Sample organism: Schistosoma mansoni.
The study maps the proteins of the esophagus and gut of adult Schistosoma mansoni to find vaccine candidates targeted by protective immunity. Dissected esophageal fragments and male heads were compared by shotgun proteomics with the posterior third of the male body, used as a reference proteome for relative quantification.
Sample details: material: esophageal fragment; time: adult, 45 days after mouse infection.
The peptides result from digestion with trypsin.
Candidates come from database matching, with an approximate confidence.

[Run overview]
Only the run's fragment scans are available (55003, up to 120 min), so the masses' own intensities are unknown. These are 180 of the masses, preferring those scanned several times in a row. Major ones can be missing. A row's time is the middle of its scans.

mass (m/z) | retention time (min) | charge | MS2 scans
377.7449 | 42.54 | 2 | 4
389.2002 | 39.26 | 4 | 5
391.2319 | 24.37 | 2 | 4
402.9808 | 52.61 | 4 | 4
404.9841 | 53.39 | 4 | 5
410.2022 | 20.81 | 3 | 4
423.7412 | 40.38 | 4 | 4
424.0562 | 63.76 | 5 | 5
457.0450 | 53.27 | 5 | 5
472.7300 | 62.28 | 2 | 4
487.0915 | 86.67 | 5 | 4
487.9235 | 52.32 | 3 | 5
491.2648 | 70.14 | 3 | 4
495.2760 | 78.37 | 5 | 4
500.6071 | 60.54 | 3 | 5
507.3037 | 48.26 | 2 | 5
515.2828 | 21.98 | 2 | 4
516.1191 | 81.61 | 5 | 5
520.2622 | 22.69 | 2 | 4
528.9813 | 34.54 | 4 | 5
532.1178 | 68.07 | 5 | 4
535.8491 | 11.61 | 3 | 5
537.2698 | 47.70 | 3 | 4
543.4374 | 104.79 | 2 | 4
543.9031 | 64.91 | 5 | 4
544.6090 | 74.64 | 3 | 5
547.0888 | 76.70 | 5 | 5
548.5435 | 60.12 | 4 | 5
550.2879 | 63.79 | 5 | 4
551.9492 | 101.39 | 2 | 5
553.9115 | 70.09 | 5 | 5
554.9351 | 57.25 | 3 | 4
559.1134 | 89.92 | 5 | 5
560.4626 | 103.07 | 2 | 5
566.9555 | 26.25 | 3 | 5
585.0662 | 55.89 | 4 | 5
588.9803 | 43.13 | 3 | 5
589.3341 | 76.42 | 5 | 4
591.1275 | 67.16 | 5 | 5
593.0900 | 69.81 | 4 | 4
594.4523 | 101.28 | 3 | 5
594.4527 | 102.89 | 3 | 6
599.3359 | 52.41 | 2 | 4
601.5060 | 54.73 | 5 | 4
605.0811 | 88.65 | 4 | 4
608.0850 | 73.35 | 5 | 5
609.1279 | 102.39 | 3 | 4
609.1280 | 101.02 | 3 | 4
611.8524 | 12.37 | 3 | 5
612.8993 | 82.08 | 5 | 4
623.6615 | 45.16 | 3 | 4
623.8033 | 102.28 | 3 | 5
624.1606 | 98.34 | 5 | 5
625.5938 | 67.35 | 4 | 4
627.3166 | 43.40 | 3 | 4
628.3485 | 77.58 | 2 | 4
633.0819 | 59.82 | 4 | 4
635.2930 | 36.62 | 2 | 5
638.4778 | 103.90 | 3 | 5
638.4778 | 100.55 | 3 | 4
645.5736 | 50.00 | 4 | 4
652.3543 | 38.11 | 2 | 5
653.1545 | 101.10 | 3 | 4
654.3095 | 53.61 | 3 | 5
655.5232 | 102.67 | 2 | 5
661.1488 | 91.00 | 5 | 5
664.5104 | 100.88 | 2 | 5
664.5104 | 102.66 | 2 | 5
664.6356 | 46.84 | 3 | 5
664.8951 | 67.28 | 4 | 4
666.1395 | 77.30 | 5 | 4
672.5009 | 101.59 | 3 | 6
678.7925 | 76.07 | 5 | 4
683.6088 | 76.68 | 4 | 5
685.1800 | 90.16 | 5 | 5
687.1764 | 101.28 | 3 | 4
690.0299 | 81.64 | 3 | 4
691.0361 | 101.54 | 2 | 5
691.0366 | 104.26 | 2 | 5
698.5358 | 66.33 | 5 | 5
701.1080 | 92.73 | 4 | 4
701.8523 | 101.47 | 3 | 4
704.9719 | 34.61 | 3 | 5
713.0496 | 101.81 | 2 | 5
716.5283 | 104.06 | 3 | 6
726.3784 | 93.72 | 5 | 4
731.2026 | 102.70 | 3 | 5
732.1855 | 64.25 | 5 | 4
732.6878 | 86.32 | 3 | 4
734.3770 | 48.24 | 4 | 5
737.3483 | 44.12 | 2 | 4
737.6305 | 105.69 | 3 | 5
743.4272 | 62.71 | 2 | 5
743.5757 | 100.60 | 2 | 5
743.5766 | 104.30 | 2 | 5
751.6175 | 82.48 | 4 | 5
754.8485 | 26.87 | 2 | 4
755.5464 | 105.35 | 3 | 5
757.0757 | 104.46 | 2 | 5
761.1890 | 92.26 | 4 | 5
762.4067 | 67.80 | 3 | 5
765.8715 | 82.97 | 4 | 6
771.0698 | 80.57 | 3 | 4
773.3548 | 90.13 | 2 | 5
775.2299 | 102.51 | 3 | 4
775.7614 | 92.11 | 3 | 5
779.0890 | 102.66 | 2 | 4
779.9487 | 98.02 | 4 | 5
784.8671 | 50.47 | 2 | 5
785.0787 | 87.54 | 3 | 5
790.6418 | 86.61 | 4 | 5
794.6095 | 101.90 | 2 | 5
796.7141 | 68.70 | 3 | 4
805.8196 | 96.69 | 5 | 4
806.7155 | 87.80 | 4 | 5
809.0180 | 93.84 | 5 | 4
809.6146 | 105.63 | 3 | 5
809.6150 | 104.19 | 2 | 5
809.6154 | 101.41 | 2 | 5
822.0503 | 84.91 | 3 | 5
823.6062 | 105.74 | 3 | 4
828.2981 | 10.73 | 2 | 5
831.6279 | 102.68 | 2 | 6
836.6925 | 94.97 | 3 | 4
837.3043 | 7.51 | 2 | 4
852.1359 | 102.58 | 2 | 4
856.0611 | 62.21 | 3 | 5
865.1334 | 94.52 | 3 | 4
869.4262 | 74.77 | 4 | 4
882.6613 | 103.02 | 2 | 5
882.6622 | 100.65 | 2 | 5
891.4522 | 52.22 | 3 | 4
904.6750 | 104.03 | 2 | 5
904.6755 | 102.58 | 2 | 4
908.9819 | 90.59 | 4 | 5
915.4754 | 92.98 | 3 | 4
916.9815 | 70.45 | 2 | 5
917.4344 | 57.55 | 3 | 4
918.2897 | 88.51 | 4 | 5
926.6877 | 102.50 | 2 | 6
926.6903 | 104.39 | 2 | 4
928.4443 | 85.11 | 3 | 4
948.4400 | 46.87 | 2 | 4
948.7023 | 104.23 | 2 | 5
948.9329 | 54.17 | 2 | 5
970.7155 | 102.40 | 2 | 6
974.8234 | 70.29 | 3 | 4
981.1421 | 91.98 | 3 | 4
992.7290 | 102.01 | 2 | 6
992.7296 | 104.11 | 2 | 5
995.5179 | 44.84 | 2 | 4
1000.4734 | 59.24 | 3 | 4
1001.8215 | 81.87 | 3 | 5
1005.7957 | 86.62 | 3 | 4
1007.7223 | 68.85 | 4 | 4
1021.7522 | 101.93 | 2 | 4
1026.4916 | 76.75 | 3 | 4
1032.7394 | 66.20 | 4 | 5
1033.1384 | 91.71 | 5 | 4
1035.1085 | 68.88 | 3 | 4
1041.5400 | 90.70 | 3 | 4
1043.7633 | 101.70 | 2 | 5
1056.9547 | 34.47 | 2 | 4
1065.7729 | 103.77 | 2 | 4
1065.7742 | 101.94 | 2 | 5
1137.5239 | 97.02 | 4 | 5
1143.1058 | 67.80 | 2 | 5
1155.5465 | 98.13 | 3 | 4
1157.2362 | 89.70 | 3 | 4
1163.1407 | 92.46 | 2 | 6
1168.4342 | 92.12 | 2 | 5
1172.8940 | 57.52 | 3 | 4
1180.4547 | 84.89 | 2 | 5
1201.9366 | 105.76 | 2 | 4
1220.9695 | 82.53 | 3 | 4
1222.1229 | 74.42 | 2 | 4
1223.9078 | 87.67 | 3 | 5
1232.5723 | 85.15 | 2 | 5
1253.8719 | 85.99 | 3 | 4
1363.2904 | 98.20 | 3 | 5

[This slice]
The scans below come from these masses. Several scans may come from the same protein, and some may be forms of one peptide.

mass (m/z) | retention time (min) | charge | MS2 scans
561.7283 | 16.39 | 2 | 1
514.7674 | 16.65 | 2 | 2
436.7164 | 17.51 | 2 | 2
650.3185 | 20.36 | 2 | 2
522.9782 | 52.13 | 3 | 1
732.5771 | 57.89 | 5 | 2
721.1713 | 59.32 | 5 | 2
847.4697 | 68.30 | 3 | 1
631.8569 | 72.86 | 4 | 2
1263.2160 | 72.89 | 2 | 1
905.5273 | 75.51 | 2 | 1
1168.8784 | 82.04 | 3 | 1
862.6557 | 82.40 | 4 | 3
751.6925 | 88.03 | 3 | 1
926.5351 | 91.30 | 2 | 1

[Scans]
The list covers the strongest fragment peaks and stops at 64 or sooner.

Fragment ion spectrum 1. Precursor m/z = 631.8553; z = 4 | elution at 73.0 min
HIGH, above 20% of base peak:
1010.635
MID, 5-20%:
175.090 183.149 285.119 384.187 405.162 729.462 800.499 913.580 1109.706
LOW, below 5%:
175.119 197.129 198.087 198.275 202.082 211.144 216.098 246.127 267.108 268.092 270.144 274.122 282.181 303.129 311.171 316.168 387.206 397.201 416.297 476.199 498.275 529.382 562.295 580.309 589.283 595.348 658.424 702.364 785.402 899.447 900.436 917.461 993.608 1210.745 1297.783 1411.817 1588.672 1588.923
Proposed peptide: AMIC(cam)IITNPVNSTVPIAAEILKR
How sure: almost certain
Other possibilities: nothing close
Protein: Malate dehydrogenase (G4VBJ0)
Identified fragments: 175.09 is a2; 175.12 is y1; 183.15 is int PI-CO; 197.13 is int PV; 198.09 is int TN-H2O; 202.08 is int NS; 211.14 is int PI; 216.10 is int TN; 246.13 is int IC(cam)-CO; 274.12 is int IC(cam); 282.18 is int PIA; 285.12 is int NST-H2O; 303.13 is int NST; 311.17 is int NPV; 316.17 is b3; 387.21 is int IC(cam)I; 405.16 is int MIC(cam); 416.30 is y3; 476.20 is b4; 529.38 is y4; 589.28 is b5; 595.35 is int PIAAEI; 658.42 is y5; 702.36 is b6; 729.46 is y6; 785.40 is b7-H2O; 800.50 is y7; 899.45 is b8-H2O; 900.44 is b8-NH3; 913.58 is y8; 917.46 is b8; 993.61 is y9-NH3; 1010.64 is y9; 1109.71 is y10; 1210.75 is y11; 1297.78 is y12; 1411.82 is y13

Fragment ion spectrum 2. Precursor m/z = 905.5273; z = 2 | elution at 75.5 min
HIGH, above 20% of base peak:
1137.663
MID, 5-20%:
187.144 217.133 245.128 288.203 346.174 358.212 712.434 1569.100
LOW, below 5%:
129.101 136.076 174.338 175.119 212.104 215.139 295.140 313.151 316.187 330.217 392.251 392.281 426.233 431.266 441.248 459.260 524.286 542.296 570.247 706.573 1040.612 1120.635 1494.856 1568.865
Proposed peptide: TITPFIPNTIPVIDIR
How sure: highly likely
Other possibilities: nothing close
Protein: ethanolamine kinase (A0A3Q0KCM7)
Identified fragments: 175.12 is y1; 187.14 is a2; 212.10 is int PN; 215.14 is b2; 217.13 is int PF-CO; 245.13 is int PF; 288.20 is y2; 295.14 is int PNT-H2O; 313.15 is int PNT; 316.19 is b3; 346.17 is int TPF; 358.21 is int PFI; 426.23 is int IPNT; 459.26 is int ITPF; 542.30 is b5-H2O; 712.43 is y6; 1040.61 is y9; 1120.64 is y10-NH3; 1137.66 is y10; 1494.86 is y13

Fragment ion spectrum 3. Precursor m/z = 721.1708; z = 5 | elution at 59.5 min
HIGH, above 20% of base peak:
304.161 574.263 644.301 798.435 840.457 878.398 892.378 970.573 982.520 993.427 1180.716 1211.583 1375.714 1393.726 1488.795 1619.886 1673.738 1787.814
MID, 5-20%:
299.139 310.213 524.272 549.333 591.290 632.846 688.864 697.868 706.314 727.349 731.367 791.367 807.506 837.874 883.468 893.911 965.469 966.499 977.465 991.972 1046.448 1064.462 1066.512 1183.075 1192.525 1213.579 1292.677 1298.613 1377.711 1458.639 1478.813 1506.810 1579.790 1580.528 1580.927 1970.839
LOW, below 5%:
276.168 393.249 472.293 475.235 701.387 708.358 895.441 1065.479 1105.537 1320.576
Proposed peptide: KVSC(cam)PVIGGHSGITILPVISQC(cam)SPHVSFPQDER
How sure: highly likely
Other possibilities: nothing close
Protein: Malate dehydrogenase (G4VBJ0)
Identified fragments: 304.16 is y2; 310.21 is int PVI; 475.24 is b4; 644.30 is y5; 791.37 is y6; 878.40 is y7; 893.91 is y15^2+; 977.47 is y8; 991.97 is y17^2+; 1105.54 is b11-NH3; 1211.58 is y10; 1292.68 is b13; 1298.61 is y11; 1375.71 is b14-H2O; 1393.73 is b14; 1458.64 is y12; 1478.81 is a15; 1488.80 is b15-H2O; 1506.81 is b15; 1619.89 is b16; 1673.74 is y14

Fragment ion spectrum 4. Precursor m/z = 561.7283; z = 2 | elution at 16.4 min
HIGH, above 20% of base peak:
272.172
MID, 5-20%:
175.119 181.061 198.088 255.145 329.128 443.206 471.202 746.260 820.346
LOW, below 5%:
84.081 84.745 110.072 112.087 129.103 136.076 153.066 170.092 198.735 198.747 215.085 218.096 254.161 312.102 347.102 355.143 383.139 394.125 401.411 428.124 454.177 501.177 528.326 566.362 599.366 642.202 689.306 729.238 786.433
Proposed peptide: no confident match

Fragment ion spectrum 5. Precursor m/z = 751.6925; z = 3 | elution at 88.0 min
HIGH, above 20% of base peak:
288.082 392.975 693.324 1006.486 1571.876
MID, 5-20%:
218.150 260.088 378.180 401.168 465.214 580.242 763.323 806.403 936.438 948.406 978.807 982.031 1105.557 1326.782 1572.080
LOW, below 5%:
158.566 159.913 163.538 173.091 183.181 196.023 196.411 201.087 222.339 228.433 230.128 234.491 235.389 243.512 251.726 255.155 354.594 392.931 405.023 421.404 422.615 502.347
Proposed peptide: (cam)-DDLFNTNASIVAELIDSC(cam)AK
How sure: more likely than not
Other possibilities: nothing close
Protein: Malate dehydrogenase (G4VBJ0), if the peptide is right
Identified fragments: 173.09 is int AE-CO; 201.09 is int AE; 218.15 is y2; 260.09 is a2; 288.08 is b2; 378.18 is y3; 401.17 is b3; 465.21 is y4; 580.24 is y5; 693.32 is y6; 763.32 is b6; 806.40 is y7; 948.41 is b8; 1006.49 is y9; 1105.56 is y10

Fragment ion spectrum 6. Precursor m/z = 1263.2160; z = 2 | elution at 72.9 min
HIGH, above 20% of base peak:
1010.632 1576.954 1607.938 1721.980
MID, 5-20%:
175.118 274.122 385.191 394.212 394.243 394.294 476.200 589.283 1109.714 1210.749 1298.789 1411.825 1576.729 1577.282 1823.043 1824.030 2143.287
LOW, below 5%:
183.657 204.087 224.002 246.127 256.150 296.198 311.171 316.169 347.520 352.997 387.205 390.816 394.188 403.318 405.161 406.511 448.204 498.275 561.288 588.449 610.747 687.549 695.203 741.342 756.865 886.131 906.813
Proposed peptide: AMIC(cam)IITNPVNSTVPIAAEILKR picked at isotope +1
How sure: highly likely
Other possibilities: nothing close
Protein: Malate dehydrogenase (G4VBJ0)
Identified fragments: 175.12 is y1; 246.13 is int IC(cam)-CO; 274.12 is int IC(cam); 311.17 is int NPV; 316.17 is b3; 387.21 is int IC(cam)I; 405.16 is int MIC(cam); 448.20 is a4; 476.20 is b4; 561.29 is a5; 589.28 is b5; 1010.63 is y9; 1109.71 is y10; 1210.75 is y11; 1411.83 is y13; 1607.94 is y15; 1721.98 is y16; 1823.04 is y17

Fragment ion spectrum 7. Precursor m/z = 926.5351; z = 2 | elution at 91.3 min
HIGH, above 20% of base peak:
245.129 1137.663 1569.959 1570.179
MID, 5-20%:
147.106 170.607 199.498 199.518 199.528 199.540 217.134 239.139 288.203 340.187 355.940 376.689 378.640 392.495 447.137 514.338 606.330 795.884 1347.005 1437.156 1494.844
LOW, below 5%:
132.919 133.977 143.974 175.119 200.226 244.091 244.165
Against scan 2, the neutral mass is about 42.02 Da heavier. Recurring here: that scan's y1, y2, y10 and y13.
Proposed peptide: (ac)-TITPFIPNTIPVIDIR
How sure: highly likely
Other possibilities: nothing close
Protein: ethanolamine kinase (A0A3Q0KCM7)
Identified fragments: 175.12 is y1; 239.14 is b2-H2O; 288.20 is y2; 340.19 is b3-H2O; 1137.66 is y10; 1494.84 is y13

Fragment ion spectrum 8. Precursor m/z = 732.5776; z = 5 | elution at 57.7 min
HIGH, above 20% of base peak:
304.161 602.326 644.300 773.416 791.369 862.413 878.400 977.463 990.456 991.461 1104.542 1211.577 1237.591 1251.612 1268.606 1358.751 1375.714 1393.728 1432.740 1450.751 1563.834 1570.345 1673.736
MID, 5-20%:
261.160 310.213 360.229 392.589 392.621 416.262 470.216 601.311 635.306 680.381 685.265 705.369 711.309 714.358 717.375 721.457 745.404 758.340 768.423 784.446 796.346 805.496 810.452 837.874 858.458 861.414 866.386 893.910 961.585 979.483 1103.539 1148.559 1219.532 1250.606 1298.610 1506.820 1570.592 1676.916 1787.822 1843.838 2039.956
Proposed peptide: KVSC(cam)PVIGGH(cam)SGITILPVISQC(cam)SPHVSFPQDER
How sure: less likely
Other possibilities: nothing close
Protein: Malate dehydrogenase (G4VBJ0), if the peptide is right
Identified fragments: 304.16 is y2; 310.21 is int PVI; 644.30 is y5; 773.42 is b15-H2O^2+; 784.45 is b7; 791.37 is y6; 878.40 is y7; 893.91 is y15^2+; 977.46 is y8; 1211.58 is y10; 1298.61 is y11; 1432.74 is b14-H2O; 1450.75 is b14; 1563.83 is b15; 1673.74 is y14; 1676.92 is b16

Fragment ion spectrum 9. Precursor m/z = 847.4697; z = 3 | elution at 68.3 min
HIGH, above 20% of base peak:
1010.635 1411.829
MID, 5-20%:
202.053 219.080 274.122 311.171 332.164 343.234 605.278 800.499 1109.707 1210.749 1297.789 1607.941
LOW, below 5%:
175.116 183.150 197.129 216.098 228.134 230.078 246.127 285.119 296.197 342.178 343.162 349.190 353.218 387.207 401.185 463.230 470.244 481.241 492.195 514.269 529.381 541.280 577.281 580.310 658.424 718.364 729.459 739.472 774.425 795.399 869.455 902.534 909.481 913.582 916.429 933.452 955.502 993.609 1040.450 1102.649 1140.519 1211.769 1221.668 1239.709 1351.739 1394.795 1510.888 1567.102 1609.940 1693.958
Against scan 1, this peptide measures about 16.00 Da heavier. The peaks in common include that scan's y6, y7, y8, y9, y10, y11, y12 and y13. Moved by the same mass: that scan's b3 to 332.16, b4 to 492.20, b5 to 605.28, b6 to 718.36, b8 to 933.45.
Proposed peptide: AM(ox)IC(cam)IITNPVNSTVPIAAEILKR
How sure: almost certain
Other possibilities: nothing close
Protein: Malate dehydrogenase (G4VBJ0)
Identified fragments: 175.12 is y1; 197.13 is int PV; 216.10 is int TN; 219.08 is b2; 246.13 is int IC(cam)-CO; 274.12 is int IC(cam); 311.17 is int NPV; 332.16 is b3; 353.22 is int PIAA; 387.21 is int IC(cam)I; 492.20 is b4; 529.38 is y4; 541.28 is b5-CH4SO; 577.28 is a5; 605.28 is b5; 658.42 is y5; 718.36 is b6; 729.46 is y6; 800.50 is y7; 869.46 is b8-CH4SO; 913.58 is y8; 916.43 is b8-NH3; 933.45 is b8; 993.61 is y9-NH3; 1010.64 is y9; 1109.71 is y10; 1210.75 is y11; 1297.79 is y12; 1394.80 is y13-NH3; 1411.83 is y13; 1510.89 is y14; 1607.94 is y15

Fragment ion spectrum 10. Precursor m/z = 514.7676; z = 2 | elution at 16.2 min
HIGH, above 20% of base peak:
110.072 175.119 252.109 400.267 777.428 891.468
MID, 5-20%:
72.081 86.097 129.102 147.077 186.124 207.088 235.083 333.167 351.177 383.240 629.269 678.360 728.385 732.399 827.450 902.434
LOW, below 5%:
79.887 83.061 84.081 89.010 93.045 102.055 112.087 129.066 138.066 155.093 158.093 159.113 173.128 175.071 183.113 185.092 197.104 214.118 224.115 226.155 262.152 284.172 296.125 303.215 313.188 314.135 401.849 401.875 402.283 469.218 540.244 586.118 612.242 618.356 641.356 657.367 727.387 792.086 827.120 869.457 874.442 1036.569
Proposed peptide: HNVYDPKR
How sure: almost certain
Other possibilities: nothing close
Protein: Malate dehydrogenase (G4VBJ0)
Identified fragments: 72.08 is Imm-V; 84.08 is Imm-K-NH3; 110.07 is Imm-H; 112.09 is Imm-R-NH3; 158.09 is y1-NH3; 175.12 is y1; 186.12 is int NV-CO; 214.12 is int NV; 224.12 is a2; 226.16 is int PK; 235.08 is b2-NH3; 252.11 is b2; 303.22 is y2; 333.17 is b3-H2O; 351.18 is b3; 383.24 is y3-NH3; 400.27 is y3; 612.24 is b5-NH3; 629.27 is b5; 678.36 is y5; 777.43 is y6; 874.44 is y7-NH3; 891.47 is y7

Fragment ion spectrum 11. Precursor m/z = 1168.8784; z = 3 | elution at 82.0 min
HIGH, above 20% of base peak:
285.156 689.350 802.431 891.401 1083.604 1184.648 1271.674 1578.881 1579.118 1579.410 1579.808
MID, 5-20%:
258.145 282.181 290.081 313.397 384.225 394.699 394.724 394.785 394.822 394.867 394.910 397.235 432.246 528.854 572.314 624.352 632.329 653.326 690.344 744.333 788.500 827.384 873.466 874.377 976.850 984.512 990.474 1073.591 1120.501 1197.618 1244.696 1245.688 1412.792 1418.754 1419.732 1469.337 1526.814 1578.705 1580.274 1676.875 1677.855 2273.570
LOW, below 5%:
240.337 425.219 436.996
Proposed peptide: (cam)-AGVVEC(cam)AFVESDVTEC(cam)EFFSTPLALGAEGVEK
How sure: less likely
Other possibilities: nothing close
Protein: Malate dehydrogenase (G4VBJ0), if the peptide is right
Identified fragments: 258.15 is y2-H2O; 282.18 is int PLA; 285.16 is b3; 290.08 is int EC(cam); 384.23 is b4; 432.25 is y4; 632.33 is y6; 689.35 is y7; 744.33 is b7; 802.43 is y8; 873.47 is y9; 891.40 is b8; 990.47 is b9; 1083.60 is y11; 1184.65 is y12; 1271.67 is y13; 1418.75 is y14; 1677.86 is y16-NH3

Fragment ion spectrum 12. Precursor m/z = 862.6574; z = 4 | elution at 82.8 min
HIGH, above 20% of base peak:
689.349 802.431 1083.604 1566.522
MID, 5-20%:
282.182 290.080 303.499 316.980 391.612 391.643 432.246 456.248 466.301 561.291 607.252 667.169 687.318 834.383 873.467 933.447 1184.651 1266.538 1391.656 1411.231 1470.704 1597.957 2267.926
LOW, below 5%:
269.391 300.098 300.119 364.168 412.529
Proposed peptide: AGVVEC(cam)AFVESDVTEC(cam)EFFSTPLALGAEGVEK
How sure: highly likely
Other possibilities: nothing close
Protein: Malate dehydrogenase (G4VBJ0)
Identified fragments: 282.18 is int PLA; 290.08 is int EC(cam); 432.25 is y4; 456.25 is b5; 561.29 is y5; 687.32 is b7; 689.35 is y7; 802.43 is y8; 834.38 is b8; 873.47 is y9; 933.45 is b9; 1083.60 is y11; 1184.65 is y12

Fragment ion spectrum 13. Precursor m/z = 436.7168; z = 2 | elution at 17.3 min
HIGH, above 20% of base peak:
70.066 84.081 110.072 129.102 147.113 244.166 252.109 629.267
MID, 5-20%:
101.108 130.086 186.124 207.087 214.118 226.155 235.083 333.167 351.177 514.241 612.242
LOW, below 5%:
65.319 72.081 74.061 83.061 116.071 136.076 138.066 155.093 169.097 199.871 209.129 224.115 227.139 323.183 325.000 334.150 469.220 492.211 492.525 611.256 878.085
Against scan 10, this peptide measures about 156.10 Da lighter. Shared peaks include that scan's b2, b3 and b5. Moved by the same mass: scan 10's y2 to 147.11 (y1 here), y3 to 244.17 (y2 here).
Proposed peptide: HNVYDPK
How sure: almost certain
Other possibilities: nothing close
Protein: Malate dehydrogenase (G4VBJ0)
Identified fragments: 70.07 is Imm-P; 72.08 is Imm-V; 84.08 is Imm-K-NH3; 101.11 is Imm-K; 110.07 is Imm-H; 129.10 is y1-H2O; 130.09 is y1-NH3; 136.08 is Imm-Y; 147.11 is y1; 186.12 is int NV-CO; 214.12 is int NV; 224.12 is a2; 226.16 is y2-H2O; 227.14 is y2-NH3; 235.08 is b2-NH3; 244.17 is y2; 252.11 is b2; 323.18 is a3; 333.17 is b3-H2O; 334.15 is b3-NH3; 351.18 is b3; 492.21 is int NVYD; 514.24 is b4; 611.26 is b5-H2O; 612.24 is b5-NH3; 629.27 is b5

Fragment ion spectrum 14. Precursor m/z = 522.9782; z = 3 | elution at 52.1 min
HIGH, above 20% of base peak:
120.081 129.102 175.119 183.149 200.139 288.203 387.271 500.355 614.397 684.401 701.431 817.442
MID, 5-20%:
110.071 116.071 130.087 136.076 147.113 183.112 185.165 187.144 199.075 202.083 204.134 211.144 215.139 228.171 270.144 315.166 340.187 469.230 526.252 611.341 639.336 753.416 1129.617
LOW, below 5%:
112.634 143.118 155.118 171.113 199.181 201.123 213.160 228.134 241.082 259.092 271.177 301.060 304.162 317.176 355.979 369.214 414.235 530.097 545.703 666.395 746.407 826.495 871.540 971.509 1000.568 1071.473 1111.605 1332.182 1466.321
Proposed peptide: VKPLEEGLSNIVIR
How sure: almost certain
Other possibilities: nothing close
Protein: ethanolamine kinase (A0A3Q0KCM7)
Identified fragments: 143.12 is int GL-CO; 171.11 is int GL; 175.12 is y1; 183.11 is int LS-H2O; 185.17 is int IV-CO; 200.14 is int NI-CO; 201.12 is int LS; 202.08 is int SN; 211.14 is b2-NH3; 213.16 is int IV; 228.13 is int NI; 228.17 is b2; 241.08 is int EE-H2O; 259.09 is int EE; 271.18 is y2-NH3; 288.20 is y2; 315.17 is int LSN; 340.19 is b6-NH3^2+; 387.27 is y3; 414.24 is int SNIV; 469.23 is int PLEE; 500.36 is y4; 526.25 is int PLEEG; 614.40 is y5; 639.34 is int PLEEGL; 684.40 is y6-NH3; 701.43 is y6; 753.42 is b7; 871.54 is y8; 1000.57 is y9; 1111.61 is y10-H2O; 1129.62 is y10

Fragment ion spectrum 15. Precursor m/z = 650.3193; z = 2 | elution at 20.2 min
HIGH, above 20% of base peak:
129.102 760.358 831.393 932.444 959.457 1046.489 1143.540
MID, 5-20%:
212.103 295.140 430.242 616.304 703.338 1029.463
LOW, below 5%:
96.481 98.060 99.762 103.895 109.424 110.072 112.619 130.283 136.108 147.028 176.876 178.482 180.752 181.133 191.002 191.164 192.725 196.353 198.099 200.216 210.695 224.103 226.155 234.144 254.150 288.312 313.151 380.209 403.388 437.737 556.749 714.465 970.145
Proposed peptide: not identified

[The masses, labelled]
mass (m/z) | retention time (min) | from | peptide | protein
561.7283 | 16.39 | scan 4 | no label | -
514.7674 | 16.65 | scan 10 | HNVYDPKR | Malate dehydrogenase (G4VBJ0)
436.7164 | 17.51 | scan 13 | HNVYDPK | Malate dehydrogenase (G4VBJ0)
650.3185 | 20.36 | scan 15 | no label | -
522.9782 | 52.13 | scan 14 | VKPLEEGLSNIVIR | ethanolamine kinase (A0A3Q0KCM7)
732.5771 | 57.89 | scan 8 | KVSC(cam)PVIGGH(cam)SGITILPVISQC(cam)SPHVSFPQDER (only a guess) | Malate dehydrogenase (G4VBJ0), if the peptide is right
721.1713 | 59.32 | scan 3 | KVSC(cam)PVIGGHSGITILPVISQC(cam)SPHVSFPQDER | Malate dehydrogenase (G4VBJ0)
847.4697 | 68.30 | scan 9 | AM(ox)IC(cam)IITNPVNSTVPIAAEILKR | Malate dehydrogenase (G4VBJ0)
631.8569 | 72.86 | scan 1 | AMIC(cam)IITNPVNSTVPIAAEILKR | Malate dehydrogenase (G4VBJ0)
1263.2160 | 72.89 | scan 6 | AMIC(cam)IITNPVNSTVPIAAEILKR picked at isotope +1 | Malate dehydrogenase (G4VBJ0)
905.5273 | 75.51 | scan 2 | TITPFIPNTIPVIDIR | ethanolamine kinase (A0A3Q0KCM7)
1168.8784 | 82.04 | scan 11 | (cam)-AGVVEC(cam)AFVESDVTEC(cam)EFFSTPLALGAEGVEK (only a guess) | Malate dehydrogenase (G4VBJ0), if the peptide is right
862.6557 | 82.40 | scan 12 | AGVVEC(cam)AFVESDVTEC(cam)EFFSTPLALGAEGVEK | Malate dehydrogenase (G4VBJ0)
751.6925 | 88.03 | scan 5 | (cam)-DDLFNTNASIVAELIDSC(cam)AK (uncertain) | Malate dehydrogenase (G4VBJ0), if the peptide is right
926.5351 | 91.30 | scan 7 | (ac)-TITPFIPNTIPVIDIR | ethanolamine kinase (A0A3Q0KCM7)

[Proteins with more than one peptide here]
- Scans 1, 3, 6, 9, 10, 12 and 13: 5 peptides of Malate dehydrogenase (G4VBJ0). These scans cover residues 136-166, 192-224 and 271-302 of its 341 residues. Scans 5, 8 and 11 may belong here too.
- Scans 2, 7 and 14: 2 peptides of ethanolamine kinase (A0A3Q0KCM7). These scans cover residues 2-17 and 45-58 of its 408 residues.